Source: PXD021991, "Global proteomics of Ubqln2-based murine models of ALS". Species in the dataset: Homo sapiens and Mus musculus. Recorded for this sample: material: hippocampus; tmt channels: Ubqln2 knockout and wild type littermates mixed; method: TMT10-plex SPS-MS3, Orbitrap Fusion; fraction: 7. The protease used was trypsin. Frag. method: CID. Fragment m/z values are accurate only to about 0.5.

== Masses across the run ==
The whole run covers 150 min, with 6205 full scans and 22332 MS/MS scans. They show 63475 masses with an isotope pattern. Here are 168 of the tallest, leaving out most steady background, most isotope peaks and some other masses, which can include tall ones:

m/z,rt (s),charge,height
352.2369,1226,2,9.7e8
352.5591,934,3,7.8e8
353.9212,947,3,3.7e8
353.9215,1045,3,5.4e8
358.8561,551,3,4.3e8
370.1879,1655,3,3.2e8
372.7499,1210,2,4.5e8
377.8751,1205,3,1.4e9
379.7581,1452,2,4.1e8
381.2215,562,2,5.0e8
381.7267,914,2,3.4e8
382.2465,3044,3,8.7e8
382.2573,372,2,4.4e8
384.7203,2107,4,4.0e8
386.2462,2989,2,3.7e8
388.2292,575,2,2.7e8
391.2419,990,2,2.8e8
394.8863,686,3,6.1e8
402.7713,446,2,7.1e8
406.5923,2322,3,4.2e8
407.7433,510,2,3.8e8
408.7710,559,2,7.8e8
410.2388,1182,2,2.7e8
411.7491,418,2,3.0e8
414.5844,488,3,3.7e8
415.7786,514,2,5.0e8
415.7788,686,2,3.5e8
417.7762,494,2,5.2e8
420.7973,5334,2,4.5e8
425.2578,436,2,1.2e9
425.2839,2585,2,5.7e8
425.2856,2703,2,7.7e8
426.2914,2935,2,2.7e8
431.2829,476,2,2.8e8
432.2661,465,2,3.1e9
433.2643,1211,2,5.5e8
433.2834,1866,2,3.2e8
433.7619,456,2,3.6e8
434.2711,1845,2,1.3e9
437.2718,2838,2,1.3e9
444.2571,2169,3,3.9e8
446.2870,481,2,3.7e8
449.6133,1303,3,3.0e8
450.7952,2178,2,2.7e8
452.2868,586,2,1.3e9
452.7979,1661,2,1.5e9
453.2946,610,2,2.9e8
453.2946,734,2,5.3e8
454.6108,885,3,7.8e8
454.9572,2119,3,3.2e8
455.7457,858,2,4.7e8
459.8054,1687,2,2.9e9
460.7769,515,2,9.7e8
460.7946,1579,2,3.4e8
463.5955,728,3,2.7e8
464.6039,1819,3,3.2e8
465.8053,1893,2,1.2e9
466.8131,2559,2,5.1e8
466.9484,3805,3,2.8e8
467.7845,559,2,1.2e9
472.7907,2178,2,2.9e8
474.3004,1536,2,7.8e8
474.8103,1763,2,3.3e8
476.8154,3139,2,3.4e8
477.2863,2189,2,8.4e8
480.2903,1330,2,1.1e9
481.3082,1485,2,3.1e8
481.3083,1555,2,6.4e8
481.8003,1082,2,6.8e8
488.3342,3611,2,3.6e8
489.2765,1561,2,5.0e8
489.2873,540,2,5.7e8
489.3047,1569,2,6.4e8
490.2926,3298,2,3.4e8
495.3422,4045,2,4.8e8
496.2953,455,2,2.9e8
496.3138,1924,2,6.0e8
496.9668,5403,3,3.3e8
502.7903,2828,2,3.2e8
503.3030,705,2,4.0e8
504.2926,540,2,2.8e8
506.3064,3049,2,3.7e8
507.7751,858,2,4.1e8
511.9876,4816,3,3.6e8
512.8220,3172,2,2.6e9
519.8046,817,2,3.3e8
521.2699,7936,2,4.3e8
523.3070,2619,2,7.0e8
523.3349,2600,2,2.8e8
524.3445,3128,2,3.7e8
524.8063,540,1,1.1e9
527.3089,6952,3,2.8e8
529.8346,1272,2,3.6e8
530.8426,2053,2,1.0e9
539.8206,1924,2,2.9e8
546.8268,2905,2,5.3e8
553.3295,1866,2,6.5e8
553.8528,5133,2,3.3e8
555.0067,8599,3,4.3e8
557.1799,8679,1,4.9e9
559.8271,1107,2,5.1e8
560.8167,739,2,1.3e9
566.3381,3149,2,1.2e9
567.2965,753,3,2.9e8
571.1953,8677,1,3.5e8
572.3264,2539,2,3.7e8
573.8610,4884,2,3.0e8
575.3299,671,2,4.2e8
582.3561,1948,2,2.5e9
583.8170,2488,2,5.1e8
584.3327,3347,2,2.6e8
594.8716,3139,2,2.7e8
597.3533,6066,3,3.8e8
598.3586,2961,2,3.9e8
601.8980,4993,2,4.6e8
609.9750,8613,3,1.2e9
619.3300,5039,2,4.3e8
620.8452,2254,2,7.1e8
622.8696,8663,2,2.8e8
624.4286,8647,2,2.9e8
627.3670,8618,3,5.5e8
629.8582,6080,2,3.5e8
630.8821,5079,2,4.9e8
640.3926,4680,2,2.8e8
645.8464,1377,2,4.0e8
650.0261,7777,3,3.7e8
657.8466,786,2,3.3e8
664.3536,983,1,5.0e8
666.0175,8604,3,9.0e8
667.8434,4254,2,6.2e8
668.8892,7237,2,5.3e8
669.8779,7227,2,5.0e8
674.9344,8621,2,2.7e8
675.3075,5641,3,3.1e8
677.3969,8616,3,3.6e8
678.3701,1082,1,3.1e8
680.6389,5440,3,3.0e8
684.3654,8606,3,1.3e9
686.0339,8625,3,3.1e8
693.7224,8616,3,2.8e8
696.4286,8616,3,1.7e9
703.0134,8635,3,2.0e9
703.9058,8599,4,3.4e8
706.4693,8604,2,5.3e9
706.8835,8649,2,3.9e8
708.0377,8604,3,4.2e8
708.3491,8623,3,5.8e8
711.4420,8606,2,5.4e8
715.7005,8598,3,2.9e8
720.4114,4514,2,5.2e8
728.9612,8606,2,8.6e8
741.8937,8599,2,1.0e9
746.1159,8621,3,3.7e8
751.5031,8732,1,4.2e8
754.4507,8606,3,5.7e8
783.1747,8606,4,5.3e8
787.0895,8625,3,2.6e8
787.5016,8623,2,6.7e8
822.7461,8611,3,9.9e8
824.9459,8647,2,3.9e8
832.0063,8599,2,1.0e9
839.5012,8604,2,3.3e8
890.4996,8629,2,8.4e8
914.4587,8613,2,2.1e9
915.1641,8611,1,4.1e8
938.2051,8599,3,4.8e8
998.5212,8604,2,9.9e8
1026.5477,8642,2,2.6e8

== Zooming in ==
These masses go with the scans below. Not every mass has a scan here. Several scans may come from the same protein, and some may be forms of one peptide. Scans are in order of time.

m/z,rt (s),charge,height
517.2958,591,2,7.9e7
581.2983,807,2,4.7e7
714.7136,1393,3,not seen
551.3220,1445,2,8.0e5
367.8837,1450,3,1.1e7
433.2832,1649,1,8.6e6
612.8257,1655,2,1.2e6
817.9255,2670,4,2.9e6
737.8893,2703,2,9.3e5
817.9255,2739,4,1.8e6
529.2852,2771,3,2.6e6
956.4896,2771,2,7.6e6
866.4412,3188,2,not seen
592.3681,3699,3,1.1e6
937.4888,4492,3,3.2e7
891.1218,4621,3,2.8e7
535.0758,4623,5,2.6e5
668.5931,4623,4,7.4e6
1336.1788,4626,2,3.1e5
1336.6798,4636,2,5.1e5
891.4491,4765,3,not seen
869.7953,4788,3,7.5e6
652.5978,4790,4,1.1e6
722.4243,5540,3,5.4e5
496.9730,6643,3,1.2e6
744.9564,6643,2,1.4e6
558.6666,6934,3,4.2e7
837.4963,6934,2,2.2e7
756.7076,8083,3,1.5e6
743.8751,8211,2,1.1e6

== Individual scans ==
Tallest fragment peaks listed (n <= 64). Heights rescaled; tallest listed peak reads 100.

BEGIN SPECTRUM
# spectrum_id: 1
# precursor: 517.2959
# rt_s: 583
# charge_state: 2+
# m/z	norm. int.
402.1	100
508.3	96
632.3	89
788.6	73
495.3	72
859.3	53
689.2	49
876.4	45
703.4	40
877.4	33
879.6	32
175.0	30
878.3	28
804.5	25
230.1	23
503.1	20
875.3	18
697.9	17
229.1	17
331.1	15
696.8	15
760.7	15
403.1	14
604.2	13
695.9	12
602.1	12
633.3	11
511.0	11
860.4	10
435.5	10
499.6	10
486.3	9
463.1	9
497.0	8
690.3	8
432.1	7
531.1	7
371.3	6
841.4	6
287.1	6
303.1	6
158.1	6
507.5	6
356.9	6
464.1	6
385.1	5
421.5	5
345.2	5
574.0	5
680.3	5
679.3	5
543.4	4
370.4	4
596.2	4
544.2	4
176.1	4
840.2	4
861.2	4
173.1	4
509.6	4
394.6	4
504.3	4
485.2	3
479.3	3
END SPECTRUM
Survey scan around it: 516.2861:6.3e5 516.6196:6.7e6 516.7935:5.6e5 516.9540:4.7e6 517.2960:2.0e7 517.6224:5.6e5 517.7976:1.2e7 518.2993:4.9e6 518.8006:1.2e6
Best match: (tmt)-TTAEGVAR
Est. probability: 99%
Marked peaks:
175.0 y1
345.2 y3
402.1 y4
531.1 y5
602.1 y6
703.4 y7
331.1 b1
432.1 b2
503.1 b3
632.3 b4
689.2 b5
859.3 b7
158.1 y1-NH3
229.1 y2-NH3
385.1 y4-NH3
485.2 b3-H2O
841.4 b7-H2O
303.1 a1
604.2 a4
508.3 p-H2O^2+
403.1 y4 13C
633.3 b4 13C
690.3 b5 13C
860.4 b7 13C

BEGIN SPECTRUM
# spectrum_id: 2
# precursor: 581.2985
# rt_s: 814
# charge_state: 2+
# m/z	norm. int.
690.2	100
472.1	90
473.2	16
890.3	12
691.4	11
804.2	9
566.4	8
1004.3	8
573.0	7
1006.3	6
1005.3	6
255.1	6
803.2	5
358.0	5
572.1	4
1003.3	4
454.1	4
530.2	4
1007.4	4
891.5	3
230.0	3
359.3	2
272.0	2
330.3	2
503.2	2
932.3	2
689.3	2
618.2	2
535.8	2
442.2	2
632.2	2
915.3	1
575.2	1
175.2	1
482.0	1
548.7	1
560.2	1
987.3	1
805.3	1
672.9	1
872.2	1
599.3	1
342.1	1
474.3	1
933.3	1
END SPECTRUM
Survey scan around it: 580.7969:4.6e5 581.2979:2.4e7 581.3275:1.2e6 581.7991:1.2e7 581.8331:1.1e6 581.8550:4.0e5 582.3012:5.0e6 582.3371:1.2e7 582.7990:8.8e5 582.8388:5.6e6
Best match: (tmt)-QGC(cam)DISPR
Est. probability: 99%
Marked peaks:
272.0 y2
472.1 y4
804.2 y7
358.0 b1
690.2 b4
803.2 b5
890.3 b6
255.1 y2-NH3
454.1 y4-H2O
330.3 a1
572.1 p-H2O^2+
473.2 y4 13C
805.3 y7 13C
891.5 b6 13C

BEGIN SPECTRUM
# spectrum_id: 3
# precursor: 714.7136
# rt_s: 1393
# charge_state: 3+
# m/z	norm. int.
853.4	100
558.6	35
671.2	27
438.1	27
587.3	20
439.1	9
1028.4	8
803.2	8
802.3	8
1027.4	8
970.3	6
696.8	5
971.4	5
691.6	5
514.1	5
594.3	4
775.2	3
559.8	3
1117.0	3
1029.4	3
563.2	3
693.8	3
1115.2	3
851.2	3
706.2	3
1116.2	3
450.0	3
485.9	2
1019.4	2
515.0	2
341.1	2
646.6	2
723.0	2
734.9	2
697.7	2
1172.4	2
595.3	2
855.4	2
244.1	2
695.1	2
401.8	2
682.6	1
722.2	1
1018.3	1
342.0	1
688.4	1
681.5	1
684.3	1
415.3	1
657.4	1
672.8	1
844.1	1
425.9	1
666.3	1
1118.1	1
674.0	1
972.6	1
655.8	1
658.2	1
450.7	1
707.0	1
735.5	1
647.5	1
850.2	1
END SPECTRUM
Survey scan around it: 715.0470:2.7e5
Best match: (tmt)-QTSQQPAGPPAQQRPPPQ
Est. probability: 99%
Marked peaks:
341.1 y3
438.1 y4
594.3 y5
558.6 y10^2+
587.3 y11^2+
671.2 y13^2+
734.9 y14^2+
802.3 b5
970.3 b7
1027.4 b8
646.6 b11^2+
853.4 b14^2+
439.1 y4 13C
595.3 y5 13C

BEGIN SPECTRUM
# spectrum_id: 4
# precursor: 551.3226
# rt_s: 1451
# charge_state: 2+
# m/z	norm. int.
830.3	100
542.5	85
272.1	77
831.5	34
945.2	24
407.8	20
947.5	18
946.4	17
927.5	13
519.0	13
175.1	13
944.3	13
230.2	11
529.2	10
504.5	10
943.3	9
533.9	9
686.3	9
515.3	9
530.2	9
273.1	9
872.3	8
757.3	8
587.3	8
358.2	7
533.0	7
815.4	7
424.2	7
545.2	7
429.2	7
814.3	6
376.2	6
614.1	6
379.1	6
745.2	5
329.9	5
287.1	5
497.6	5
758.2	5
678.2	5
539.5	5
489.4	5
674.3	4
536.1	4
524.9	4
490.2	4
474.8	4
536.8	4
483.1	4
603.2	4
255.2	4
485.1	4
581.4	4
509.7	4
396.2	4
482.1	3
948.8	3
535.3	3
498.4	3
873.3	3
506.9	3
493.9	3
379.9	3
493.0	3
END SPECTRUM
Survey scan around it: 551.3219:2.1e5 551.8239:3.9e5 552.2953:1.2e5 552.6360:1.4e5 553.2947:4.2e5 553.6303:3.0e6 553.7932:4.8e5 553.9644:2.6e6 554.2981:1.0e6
Best match: (tmt)-GHYVAGLR
Est. probability: 98%
Marked peaks:
175.1 y1
515.3 y5
815.4 y7
287.1 b1
424.2 b2
587.3 b3
686.3 b4
757.3 b5
407.8 b6^2+
927.5 b7
396.2 a2
542.5 p-H2O^2+
758.2 b5 13C

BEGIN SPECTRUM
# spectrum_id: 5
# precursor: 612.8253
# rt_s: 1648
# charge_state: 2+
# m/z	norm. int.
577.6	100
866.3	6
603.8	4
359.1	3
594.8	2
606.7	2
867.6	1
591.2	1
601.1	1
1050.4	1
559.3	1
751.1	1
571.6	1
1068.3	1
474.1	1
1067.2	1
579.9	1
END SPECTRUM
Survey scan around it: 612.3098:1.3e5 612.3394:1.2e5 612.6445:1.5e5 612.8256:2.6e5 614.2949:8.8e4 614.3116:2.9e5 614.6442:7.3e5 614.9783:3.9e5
Best match: (tmt)-TYQEDALR
Est. probability: 90%
Marked peaks:
359.1 y3
866.3 b5
603.8 p-H2O^2+

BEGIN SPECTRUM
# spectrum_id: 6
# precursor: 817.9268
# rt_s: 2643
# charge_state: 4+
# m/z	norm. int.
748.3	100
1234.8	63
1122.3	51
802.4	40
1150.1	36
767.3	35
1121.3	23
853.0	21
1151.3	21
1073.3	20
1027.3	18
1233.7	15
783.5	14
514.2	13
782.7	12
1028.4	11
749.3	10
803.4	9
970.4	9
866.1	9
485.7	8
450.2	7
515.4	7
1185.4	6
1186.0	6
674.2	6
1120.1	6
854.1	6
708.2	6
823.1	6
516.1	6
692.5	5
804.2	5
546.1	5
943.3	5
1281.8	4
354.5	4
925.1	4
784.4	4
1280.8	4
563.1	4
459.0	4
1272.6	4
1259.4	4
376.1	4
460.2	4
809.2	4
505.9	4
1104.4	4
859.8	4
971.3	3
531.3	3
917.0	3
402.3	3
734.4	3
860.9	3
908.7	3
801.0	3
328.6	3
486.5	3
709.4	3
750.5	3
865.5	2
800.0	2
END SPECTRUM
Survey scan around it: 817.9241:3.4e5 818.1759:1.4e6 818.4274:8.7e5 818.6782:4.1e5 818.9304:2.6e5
Best match: (tmt)-QTSQQPAGPPAQQRPPPQGGPPQPGPGPQ(deam)R
Est. probability: 40%
Competing matches: (tmt)-QTSQQPAGPPAQQRPPPQ(deam)GGPPQPGPGPQR (25%); (tmt)-QTSQQPAGPPAQQRPPPQGGPPQ(deam)PGPGPQR (15%)
Marked peaks (top candidate):
734.4 y15^2+
782.7 y16^2+
925.1 y18^2+
1073.3 y21^2+
1121.3 y22^2+
748.3 y22^3+
1150.1 y23^2+
767.3 y23^3+
1233.7 y25^2+
866.1 y26^3+
459.0 b2
546.1 b3
674.2 b4
802.4 b5
970.4 b7
485.7 b7^2+
1027.3 b8
514.2 b8^2+
853.0 b14^2+
1280.8 b23^2+
803.4 b5 13C
971.3 b7 13C
1028.4 b8 13C

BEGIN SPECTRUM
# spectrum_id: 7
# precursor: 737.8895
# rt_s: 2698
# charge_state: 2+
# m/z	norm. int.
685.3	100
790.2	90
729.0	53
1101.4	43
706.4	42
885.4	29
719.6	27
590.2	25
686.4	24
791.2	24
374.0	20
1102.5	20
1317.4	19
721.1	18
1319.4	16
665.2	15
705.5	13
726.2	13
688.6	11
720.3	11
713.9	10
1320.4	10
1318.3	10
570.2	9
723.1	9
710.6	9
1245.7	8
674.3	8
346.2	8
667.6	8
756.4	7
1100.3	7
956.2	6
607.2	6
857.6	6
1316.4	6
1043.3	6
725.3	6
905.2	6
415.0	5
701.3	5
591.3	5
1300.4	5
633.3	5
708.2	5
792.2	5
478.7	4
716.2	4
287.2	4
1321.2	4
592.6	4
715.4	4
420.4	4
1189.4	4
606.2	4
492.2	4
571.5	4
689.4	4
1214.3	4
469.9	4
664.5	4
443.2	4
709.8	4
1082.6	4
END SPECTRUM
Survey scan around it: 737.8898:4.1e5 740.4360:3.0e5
Best match: (tmt)-GSPVDAEASGLSR
Est. probability: 99%
Marked peaks:
590.2 y6
790.2 y8
1101.4 y11
287.2 b1
374.0 b2
570.2 b4
685.3 b5
885.4 b7
956.2 b8
1043.3 b9
1100.3 b10
1300.4 b12
701.3 y7-H2O
346.2 a2
443.2 a3
729.0 p-H2O^2+
591.3 y6 13C
686.4 b5 13C
791.2 y8 13C
1102.5 y11 13C

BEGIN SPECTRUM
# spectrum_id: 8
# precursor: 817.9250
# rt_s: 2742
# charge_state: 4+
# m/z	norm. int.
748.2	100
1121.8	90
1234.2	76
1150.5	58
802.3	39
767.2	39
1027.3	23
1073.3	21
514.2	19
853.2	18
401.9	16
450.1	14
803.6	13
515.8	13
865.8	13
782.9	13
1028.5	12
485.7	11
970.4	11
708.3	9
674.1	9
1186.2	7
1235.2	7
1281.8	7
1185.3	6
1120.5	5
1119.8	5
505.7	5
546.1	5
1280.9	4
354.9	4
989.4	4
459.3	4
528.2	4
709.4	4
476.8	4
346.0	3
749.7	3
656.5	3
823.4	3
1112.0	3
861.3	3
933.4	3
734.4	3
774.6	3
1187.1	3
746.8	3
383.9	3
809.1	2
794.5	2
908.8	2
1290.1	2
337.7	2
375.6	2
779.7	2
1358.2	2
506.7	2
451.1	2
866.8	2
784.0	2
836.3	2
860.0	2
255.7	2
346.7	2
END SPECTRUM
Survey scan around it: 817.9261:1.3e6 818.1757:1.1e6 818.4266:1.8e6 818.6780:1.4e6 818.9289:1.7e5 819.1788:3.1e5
Compared with scan 3, this peptide measures about 1126.55 Da heavier. Recurring here: scan 3's b5, b7, b8 and b14^2+. Moved by the same mass, divided by the ion's charge: scan 3's y10^2+ to 1121.8 (y22^2+ here), y11^2+ to 1150.5 (y23^2+ here), y13^2+ to 1234.2 (y25^2+ here).
Best match: (tmt)-QTSQQPAGPPAQQRPPPQ(deam)GGPPQPGPGPQR
Est. probability: 75%
Competing matches: (tmt)-QTSQQPAGPPAQQ(deam)RPPPQGGPPQPGPGPQR (5%); (tmt)-QTSQQPAGPPAQ(deam)QRPPPQGGPPQPGPGPQR (5%)
Marked peaks (top candidate):
708.3 y7
836.3 y8
933.4 y9
515.8 y10^2+
734.4 y15^2+
782.9 y16^2+
1073.3 y21^2+
1121.8 y22^2+
748.2 y22^3+
1150.5 y23^2+
767.2 y23^3+
1234.2 y25^2+
865.8 y26^3+
459.3 b2
546.1 b3
674.1 b4
802.3 b5
450.1 b6^2+
970.4 b7
485.7 b7^2+
1027.3 b8
514.2 b8^2+
853.2 b14^2+
1280.9 b23^2+
1358.2 b25^2+
528.2 b3-H2O
709.4 y7 13C
1028.5 b8 13C

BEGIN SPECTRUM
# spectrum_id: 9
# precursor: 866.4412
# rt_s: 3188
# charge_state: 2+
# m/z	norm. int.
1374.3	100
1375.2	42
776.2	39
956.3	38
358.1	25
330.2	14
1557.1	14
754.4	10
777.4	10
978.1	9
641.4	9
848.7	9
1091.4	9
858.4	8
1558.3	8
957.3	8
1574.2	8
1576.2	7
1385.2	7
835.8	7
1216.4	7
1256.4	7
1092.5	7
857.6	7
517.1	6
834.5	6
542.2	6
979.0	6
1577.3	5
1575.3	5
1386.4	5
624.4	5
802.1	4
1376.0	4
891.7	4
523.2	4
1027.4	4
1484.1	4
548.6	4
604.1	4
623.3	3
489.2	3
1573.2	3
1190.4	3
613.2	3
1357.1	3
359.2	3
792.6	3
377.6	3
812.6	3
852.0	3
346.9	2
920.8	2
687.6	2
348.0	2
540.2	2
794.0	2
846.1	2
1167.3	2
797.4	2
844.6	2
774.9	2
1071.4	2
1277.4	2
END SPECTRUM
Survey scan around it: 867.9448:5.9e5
Best match: (tmt)-QPSVISDASAAEGDR
Est. probability: 99%
Marked peaks:
346.9 y3
776.2 y8
978.1 y10
1091.4 y11
1190.4 y12
1277.4 y13
1374.3 y14
358.1 b1
542.2 b3
641.4 b4
754.4 b5
956.3 b7
1027.4 b8
1256.4 b11
623.3 b4-H2O
624.4 b4-NH3
330.2 a1
613.2 a4
359.2 b1 13C
957.3 b7 13C
979.0 y10 13C
1092.5 y11 13C
1375.2 y14 13C

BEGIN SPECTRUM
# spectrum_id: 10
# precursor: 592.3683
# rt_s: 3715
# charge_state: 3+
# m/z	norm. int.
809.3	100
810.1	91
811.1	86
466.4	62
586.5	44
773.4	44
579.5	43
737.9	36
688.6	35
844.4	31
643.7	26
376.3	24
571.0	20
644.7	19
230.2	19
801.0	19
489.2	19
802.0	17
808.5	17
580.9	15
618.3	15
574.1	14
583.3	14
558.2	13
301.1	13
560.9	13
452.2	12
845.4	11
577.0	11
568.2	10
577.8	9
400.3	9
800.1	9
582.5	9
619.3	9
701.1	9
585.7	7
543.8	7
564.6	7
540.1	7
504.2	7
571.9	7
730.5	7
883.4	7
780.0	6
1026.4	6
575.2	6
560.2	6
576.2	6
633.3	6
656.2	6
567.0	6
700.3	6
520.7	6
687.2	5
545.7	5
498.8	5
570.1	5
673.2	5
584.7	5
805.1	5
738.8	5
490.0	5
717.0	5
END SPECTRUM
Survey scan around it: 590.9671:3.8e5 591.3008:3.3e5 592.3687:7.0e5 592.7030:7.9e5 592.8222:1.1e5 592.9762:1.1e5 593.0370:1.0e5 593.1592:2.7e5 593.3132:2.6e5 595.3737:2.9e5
Best match: (tmt)-AVSSK(tmt)PEEIK(tmt)
Est. probability: 99%
Marked peaks:
376.3 y1
489.2 y2
618.3 y3
844.4 y5
688.6 y8^2+
737.9 y9^2+
301.1 b1
400.3 b2
574.1 b4
466.4 b5^2+
579.5 b7^2+
643.7 b8^2+
700.3 b9^2+
586.5 p-H2O^3+
575.2 b4 13C
845.4 y5 13C

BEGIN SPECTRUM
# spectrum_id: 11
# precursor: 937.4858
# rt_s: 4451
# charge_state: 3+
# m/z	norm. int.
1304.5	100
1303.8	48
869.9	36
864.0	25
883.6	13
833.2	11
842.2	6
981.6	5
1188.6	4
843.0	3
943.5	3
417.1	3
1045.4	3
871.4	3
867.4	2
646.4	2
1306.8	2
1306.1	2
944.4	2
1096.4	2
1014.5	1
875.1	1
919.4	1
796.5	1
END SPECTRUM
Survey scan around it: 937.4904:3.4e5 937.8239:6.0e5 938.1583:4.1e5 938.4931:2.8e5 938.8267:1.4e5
Best match: no confident match

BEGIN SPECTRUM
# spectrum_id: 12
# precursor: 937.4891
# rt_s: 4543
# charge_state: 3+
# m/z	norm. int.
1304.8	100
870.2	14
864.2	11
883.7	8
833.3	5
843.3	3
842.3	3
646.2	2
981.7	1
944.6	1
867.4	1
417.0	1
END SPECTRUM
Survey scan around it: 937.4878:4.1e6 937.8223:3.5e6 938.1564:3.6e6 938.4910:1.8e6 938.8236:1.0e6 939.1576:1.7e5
Best match: unknown

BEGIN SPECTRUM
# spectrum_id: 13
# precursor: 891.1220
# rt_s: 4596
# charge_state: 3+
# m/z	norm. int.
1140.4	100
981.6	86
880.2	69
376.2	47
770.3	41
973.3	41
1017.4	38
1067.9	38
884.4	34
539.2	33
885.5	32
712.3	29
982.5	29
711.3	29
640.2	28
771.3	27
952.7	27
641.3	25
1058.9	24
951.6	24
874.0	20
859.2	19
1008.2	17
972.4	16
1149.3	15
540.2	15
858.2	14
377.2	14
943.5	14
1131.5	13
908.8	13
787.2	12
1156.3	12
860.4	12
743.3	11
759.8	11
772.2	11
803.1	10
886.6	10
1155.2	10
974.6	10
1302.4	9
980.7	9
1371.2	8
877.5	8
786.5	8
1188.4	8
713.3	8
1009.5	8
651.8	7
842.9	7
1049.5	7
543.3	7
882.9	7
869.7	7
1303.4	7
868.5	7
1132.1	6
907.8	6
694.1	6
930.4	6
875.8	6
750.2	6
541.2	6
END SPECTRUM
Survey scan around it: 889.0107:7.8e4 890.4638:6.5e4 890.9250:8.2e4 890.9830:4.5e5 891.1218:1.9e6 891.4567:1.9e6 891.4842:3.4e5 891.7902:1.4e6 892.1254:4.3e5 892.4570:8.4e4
Best match: (tmt)-NAQNINPSSSQNSQNFATYK(tmt)
Est. probability: 99%
Marked peaks:
376.2 y1
539.2 y2
711.3 y4
972.4 y6
951.6 y15^2+
1008.2 y16^2+
543.3 b3
770.3 b5
884.4 b6
743.3 b12^2+
786.5 b13^2+
907.8 b15^2+
980.7 b16^2+
640.2 y3 or b4-NH3
377.2 y1 13C
540.2 y2 13C

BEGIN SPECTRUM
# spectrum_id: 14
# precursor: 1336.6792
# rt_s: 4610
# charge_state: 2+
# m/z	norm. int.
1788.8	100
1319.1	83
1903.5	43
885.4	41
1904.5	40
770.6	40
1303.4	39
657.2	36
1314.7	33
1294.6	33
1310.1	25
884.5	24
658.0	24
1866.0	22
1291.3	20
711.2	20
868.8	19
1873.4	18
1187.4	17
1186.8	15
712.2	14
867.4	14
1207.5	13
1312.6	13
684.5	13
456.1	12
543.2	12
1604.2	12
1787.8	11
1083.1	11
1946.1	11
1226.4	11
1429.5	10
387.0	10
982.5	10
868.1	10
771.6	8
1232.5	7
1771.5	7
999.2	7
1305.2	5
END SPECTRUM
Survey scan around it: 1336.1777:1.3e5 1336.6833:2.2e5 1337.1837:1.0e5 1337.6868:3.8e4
Best match: (tmt)-NAQNINPSSSQNSQNFATYK(tmt) as its M+1 isotope
Est. probability: 90%
Marked peaks:
711.2 y4
1187.4 y8
1429.5 y10
1787.8 y14
543.2 b3
657.2 b4
770.6 b5
884.5 b6
885.4 y14-H2O^2+
999.2 y16-H2O^2+
867.4 b6-NH3
387.0 a2
771.6 b5 13C

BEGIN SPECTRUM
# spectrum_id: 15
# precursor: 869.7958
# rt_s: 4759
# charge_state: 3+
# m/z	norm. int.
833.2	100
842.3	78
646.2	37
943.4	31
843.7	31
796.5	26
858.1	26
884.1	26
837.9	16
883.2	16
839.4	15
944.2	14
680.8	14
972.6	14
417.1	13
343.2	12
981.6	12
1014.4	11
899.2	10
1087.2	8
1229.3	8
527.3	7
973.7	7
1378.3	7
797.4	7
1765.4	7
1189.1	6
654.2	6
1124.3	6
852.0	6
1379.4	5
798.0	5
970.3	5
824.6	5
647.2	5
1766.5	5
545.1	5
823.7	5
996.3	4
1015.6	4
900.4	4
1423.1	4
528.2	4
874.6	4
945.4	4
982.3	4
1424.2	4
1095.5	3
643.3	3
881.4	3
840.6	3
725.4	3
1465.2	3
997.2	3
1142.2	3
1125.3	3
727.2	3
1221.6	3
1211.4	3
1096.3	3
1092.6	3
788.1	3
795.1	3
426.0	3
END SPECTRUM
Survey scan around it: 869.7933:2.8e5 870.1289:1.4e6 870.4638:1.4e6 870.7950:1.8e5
Best match: (tmt)-LPSPTAAPQQSASQATPVTQGQGR
Est. probability: 99%
Marked peaks:
417.1 y4
545.1 y5
646.2 y6
842.3 y8
943.4 y9
1014.4 y10
1229.3 y12
343.2 b1
527.3 b3
725.4 b5
796.5 b6
1092.6 b9
833.2 b15^2+
883.2 b16^2+
981.6 b18^2+
727.2 y7-H2O
996.3 y10-H2O
680.8 b12-H2O^2+
972.6 b18-H2O^2+
1087.2 b20-H2O^2+
839.4 a7
647.2 y6 13C
944.2 y9 13C
997.2 y10-H2O 13C

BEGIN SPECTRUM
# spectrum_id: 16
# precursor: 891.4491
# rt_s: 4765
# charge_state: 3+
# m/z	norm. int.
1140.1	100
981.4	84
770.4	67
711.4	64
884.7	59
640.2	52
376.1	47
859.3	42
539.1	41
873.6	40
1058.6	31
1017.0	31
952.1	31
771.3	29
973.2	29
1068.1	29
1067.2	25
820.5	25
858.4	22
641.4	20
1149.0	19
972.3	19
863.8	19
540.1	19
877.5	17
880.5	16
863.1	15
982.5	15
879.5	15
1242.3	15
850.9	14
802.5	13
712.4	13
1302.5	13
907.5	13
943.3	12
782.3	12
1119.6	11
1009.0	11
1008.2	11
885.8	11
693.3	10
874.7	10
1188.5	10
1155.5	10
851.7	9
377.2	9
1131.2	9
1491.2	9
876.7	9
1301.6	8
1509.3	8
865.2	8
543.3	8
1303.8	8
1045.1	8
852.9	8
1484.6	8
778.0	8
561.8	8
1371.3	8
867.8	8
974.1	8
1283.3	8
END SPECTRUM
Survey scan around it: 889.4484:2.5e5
Best match: (tmt)-NAQNINPSSSQNSQ(deam)NFATYK(tmt)
Est. probability: 30%
Competing matches: (tmt)-NAQNIN(deam)PSSSQNSQNFATYK(tmt) (20%); (tmt)-NAQNINPSSSQN(deam)SQNFATYK(tmt) (15%); (tmt)-NAQNINPSSSQNSQN(deam)FATYK(tmt) (10%)
Marked peaks (top candidate):
376.1 y1
539.1 y2
640.2 y3
711.4 y4
858.4 y5
972.3 y6
1188.5 y8
1302.5 y9
802.5 y12^2+
952.1 y15^2+
543.3 b3
770.4 b5
1155.5 b9
1242.3 b10
1484.6 b12
850.9 b14^2+
1017.0 b17^2+
1149.0 b19^2+
693.3 y4-H2O
1058.6 b18-H2O^2+
1140.1 b19-H2O^2+
981.4 b7 or b16^2+
377.2 y1 13C
540.1 y2 13C
712.4 y4 13C
771.3 b5 13C

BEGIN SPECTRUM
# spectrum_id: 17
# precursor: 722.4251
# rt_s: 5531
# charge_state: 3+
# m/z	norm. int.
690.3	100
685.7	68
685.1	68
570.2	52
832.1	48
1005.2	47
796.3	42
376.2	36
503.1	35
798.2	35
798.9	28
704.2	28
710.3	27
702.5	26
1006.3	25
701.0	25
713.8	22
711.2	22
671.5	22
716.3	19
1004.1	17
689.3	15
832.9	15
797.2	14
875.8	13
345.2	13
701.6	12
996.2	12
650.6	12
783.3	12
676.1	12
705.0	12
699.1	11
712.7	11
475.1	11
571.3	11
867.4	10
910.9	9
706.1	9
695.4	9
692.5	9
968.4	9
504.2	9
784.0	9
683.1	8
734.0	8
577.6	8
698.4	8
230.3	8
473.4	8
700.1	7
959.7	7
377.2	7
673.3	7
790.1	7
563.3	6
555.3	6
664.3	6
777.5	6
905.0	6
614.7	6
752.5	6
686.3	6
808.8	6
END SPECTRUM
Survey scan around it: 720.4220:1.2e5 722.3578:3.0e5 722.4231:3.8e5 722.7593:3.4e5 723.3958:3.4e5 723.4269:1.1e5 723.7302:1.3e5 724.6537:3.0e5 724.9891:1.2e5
Best match: (tmt)-DASPPPAFK(tmt)PEPPK(tmt)
Est. probability: 99%
Marked peaks:
376.2 y1
473.4 y2
570.2 y3
699.1 y4
796.3 y5
783.3 y10^2+
832.1 y11^2+
875.8 y12^2+
910.9 y13^2+
345.2 b1
503.1 b3
685.7 b9^2+
734.0 b10^2+
798.2 b11^2+
475.1 a3
716.3 p-H2O^3+
377.2 y1 13C
504.2 b3 13C
571.3 y3 13C
797.2 y5 13C

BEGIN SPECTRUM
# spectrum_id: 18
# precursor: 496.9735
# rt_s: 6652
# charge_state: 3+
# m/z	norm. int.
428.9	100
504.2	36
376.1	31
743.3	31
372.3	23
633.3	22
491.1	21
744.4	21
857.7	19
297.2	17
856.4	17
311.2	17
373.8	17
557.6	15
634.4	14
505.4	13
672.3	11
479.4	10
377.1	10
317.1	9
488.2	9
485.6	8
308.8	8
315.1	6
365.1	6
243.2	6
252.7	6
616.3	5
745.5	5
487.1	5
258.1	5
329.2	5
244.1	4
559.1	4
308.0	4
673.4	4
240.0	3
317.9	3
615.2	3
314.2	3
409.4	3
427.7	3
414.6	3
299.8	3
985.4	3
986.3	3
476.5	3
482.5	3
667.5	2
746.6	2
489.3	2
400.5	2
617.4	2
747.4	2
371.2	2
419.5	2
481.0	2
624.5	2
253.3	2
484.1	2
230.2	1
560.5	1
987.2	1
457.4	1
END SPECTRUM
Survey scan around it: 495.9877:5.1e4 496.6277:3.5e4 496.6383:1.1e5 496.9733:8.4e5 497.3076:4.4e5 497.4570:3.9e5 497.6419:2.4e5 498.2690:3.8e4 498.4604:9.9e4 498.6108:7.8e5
Best match: (tmt)-SLEIAIEQK(tmt)
Est. probability: 99%
Marked peaks:
376.1 y1
504.2 y2
252.7 y2^2+
633.3 y3
373.8 y4^2+
409.4 y5^2+
317.1 b1
559.1 b3
672.3 b4
743.3 b5
372.3 b5^2+
856.4 b6
428.9 b6^2+
985.4 b7
557.6 b8^2+
615.2 y3-H2O
616.3 y3-NH3
491.1 p-H2O^3+
377.1 y1 13C
617.4 y3-NH3 13C
673.4 b4 13C

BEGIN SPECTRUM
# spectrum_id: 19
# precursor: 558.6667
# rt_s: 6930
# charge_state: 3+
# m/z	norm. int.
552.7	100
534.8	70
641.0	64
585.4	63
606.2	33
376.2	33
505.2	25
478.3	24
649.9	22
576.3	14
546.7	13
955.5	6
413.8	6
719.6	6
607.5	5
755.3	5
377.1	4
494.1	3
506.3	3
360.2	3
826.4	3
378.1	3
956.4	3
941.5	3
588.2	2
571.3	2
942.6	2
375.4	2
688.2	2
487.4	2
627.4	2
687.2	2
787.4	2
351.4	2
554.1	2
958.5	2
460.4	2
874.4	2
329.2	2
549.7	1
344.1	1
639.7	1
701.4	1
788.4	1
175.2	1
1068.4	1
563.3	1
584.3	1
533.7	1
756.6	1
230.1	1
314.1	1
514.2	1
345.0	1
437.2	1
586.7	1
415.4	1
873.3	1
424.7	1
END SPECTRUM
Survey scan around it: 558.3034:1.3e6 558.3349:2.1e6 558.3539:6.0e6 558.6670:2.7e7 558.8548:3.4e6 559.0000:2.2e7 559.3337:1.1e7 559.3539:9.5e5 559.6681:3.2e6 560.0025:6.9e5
Best match: (tmt)-VNALQAELTEK(tmt)
Est. probability: 99%
Marked peaks:
376.2 y1
505.2 y2
606.2 y3
719.6 y4
360.2 y4^2+
755.3 b5
826.4 b6
413.8 b6^2+
955.5 b7
478.3 b7^2+
534.8 b8^2+
585.4 b9^2+
649.9 b10^2+
487.4 y2-H2O
588.2 y3-H2O
576.3 b9-H2O^2+
641.0 b10-H2O^2+
552.7 p-H2O^3+
377.1 y1 13C
506.3 y2 13C
956.4 b7 13C

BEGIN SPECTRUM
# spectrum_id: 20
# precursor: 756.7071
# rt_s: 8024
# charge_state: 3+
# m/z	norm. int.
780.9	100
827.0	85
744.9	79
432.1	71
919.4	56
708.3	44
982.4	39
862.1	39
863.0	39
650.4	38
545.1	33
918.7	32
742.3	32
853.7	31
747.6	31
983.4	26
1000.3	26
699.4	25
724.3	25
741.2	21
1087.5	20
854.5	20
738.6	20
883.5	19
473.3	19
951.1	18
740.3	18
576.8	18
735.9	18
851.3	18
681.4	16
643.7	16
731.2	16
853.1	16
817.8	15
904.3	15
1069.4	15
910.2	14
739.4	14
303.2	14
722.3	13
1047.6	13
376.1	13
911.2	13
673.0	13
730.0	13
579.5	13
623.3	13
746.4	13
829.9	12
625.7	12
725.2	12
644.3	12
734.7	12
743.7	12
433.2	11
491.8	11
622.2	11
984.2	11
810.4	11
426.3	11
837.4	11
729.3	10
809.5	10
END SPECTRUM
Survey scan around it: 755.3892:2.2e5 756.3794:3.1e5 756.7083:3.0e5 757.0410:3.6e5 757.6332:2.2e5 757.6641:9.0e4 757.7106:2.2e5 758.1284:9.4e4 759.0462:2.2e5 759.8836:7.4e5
Best match: (tmt)-YAYLLESTM(ox)NEYIEQR
Est. probability: 99%
Marked peaks:
303.2 y2
432.1 y3
545.1 y4
837.4 y6
643.7 y10^2+
740.3 b4
982.4 b6
1069.4 b7
780.9 b11^2+
862.1 b12^2+
919.4 b13^2+
1047.6 b15^2+
722.3 b4-H2O
650.4 b9-H2O^2+
708.3 y5 or y11^2+
433.2 y3 13C

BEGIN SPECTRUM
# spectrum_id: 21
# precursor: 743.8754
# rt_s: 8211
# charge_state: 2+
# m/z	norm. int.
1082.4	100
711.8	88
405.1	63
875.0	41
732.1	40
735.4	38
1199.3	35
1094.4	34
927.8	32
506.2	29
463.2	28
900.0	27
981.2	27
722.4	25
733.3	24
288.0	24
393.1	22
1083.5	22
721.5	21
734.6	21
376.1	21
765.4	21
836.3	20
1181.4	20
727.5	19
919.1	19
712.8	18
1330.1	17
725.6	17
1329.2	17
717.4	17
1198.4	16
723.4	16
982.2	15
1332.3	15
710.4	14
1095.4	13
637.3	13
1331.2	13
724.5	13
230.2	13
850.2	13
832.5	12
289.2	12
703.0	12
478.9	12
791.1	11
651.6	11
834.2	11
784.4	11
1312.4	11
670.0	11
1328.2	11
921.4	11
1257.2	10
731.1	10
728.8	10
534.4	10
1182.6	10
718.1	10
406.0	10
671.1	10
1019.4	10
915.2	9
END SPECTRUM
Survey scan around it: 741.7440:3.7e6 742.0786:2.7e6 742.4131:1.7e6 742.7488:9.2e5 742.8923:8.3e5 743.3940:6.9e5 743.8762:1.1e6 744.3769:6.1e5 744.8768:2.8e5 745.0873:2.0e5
Best match: (tmt)-YIMQAMDVMR
Est. probability: 99%
Marked peaks:
405.1 y3
850.2 y7
981.2 y8
1094.4 y9
393.1 b1
506.2 b2
637.3 b3
765.4 b4
836.3 b5
1082.4 b7
1181.4 b8
1312.4 b9
288.0 y2-H2O
734.6 p-H2O^2+
406.0 y3 13C
982.2 y8 13C
1083.5 b7 13C
1095.4 y9 13C
1182.6 b8 13C

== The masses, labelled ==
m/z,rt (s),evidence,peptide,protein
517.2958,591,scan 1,(tmt)-TTAEGVAR,Gria2 (or a close relative)
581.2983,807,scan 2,(tmt)-QGC(cam)DISPR,Gria2 (or a close relative)
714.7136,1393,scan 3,(tmt)-QTSQQPAGPPAQQRPPPQ,Syn1
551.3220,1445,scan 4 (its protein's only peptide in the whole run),(tmt)-GHYVAGLR,Mpp3 (rests on one peptide)
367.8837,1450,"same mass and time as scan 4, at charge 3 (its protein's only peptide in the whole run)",(tmt)-GHYVAGLR,Mpp3 (rests on one peptide)
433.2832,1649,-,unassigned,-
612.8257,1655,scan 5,(tmt)-TYQEDALR,Arhgef40
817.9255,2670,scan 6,(tmt)-QTSQQPAGPPAQQRPPPQGGPPQPGPGPQ(deam)R (site uncertain),Syn1
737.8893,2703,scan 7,(tmt)-GSPVDAEASGLSR,Arhgef40
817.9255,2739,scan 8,(tmt)-QTSQQPAGPPAQQRPPPQ(deam)GGPPQPGPGPQR (site uncertain),Syn1
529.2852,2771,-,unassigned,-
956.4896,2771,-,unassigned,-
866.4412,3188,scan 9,(tmt)-QPSVISDASAAEGDR,Kazn
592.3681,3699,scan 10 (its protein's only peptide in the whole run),(tmt)-AVSSK(tmt)PEEIK(tmt),Ccnt1 (rests on one peptide)
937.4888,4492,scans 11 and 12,unassigned,-
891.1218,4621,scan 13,(tmt)-NAQNINPSSSQNSQNFATYK(tmt),Gria2
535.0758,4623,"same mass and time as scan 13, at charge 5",(tmt)-NAQNINPSSSQNSQNFATYK(tmt),Gria2
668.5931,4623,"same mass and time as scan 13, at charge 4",(tmt)-NAQNINPSSSQNSQNFATYK(tmt),Gria2
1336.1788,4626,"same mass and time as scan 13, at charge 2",(tmt)-NAQNINPSSSQNSQNFATYK(tmt),Gria2
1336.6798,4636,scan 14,(tmt)-NAQNINPSSSQNSQNFATYK(tmt) as its M+1 isotope,Gria2
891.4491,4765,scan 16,(tmt)-NAQNINPSSSQNSQ(deam)NFATYK(tmt) (only a guess),"Gria2, if the peptide is right"
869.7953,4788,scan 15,(tmt)-LPSPTAAPQQSASQATPVTQGQGR,Syn1
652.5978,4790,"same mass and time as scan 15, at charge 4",(tmt)-LPSPTAAPQQSASQATPVTQGQGR,Syn1
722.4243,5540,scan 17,(tmt)-DASPPPAFK(tmt)PEPPK(tmt),Tjp2
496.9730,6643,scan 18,(tmt)-SLEIAIEQK(tmt),Erc2
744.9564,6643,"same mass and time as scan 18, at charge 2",(tmt)-SLEIAIEQK(tmt),Erc2
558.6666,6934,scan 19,(tmt)-VNALQAELTEK(tmt),Erc2
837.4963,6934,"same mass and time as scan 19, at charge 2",(tmt)-VNALQAELTEK(tmt),Erc2
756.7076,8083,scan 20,(tmt)-YAYLLESTM(ox)NEYIEQR,Gria2 (or a close relative)
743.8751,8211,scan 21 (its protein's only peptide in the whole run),(tmt)-YIMQAMDVMR,Prex2 (rests on one peptide)

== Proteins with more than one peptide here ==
- Scans 1, 2, 13, 14 and 20: 4 peptides of Glutamate receptor 2 (Gria2, P23819). These scans cover residues 608-615, 706-713, 721-736 and 851-870 of its 883 residues. 3 of the peptides could also come from a close relative. Scan 16 may belong here too.
- Scans 3, 6, 8 and 15: 3 peptides of Synapsin-1 (Syn1, O88935). These scans cover residues 447-476 and 508-531 of its 706 residues.
- Scans 5 and 7: 2 peptides of Rho guanine nucleotide exchange factor 40 (Arhgef40, Q3UPH7). These scans cover residues 39-46 and 254-266 of its 1517 residues.
- Scans 18 and 19: 2 peptides of ERC protein 2 (Erc2, Q6PH08). These scans cover residues 629-639 and 666-674 of its 957 residues.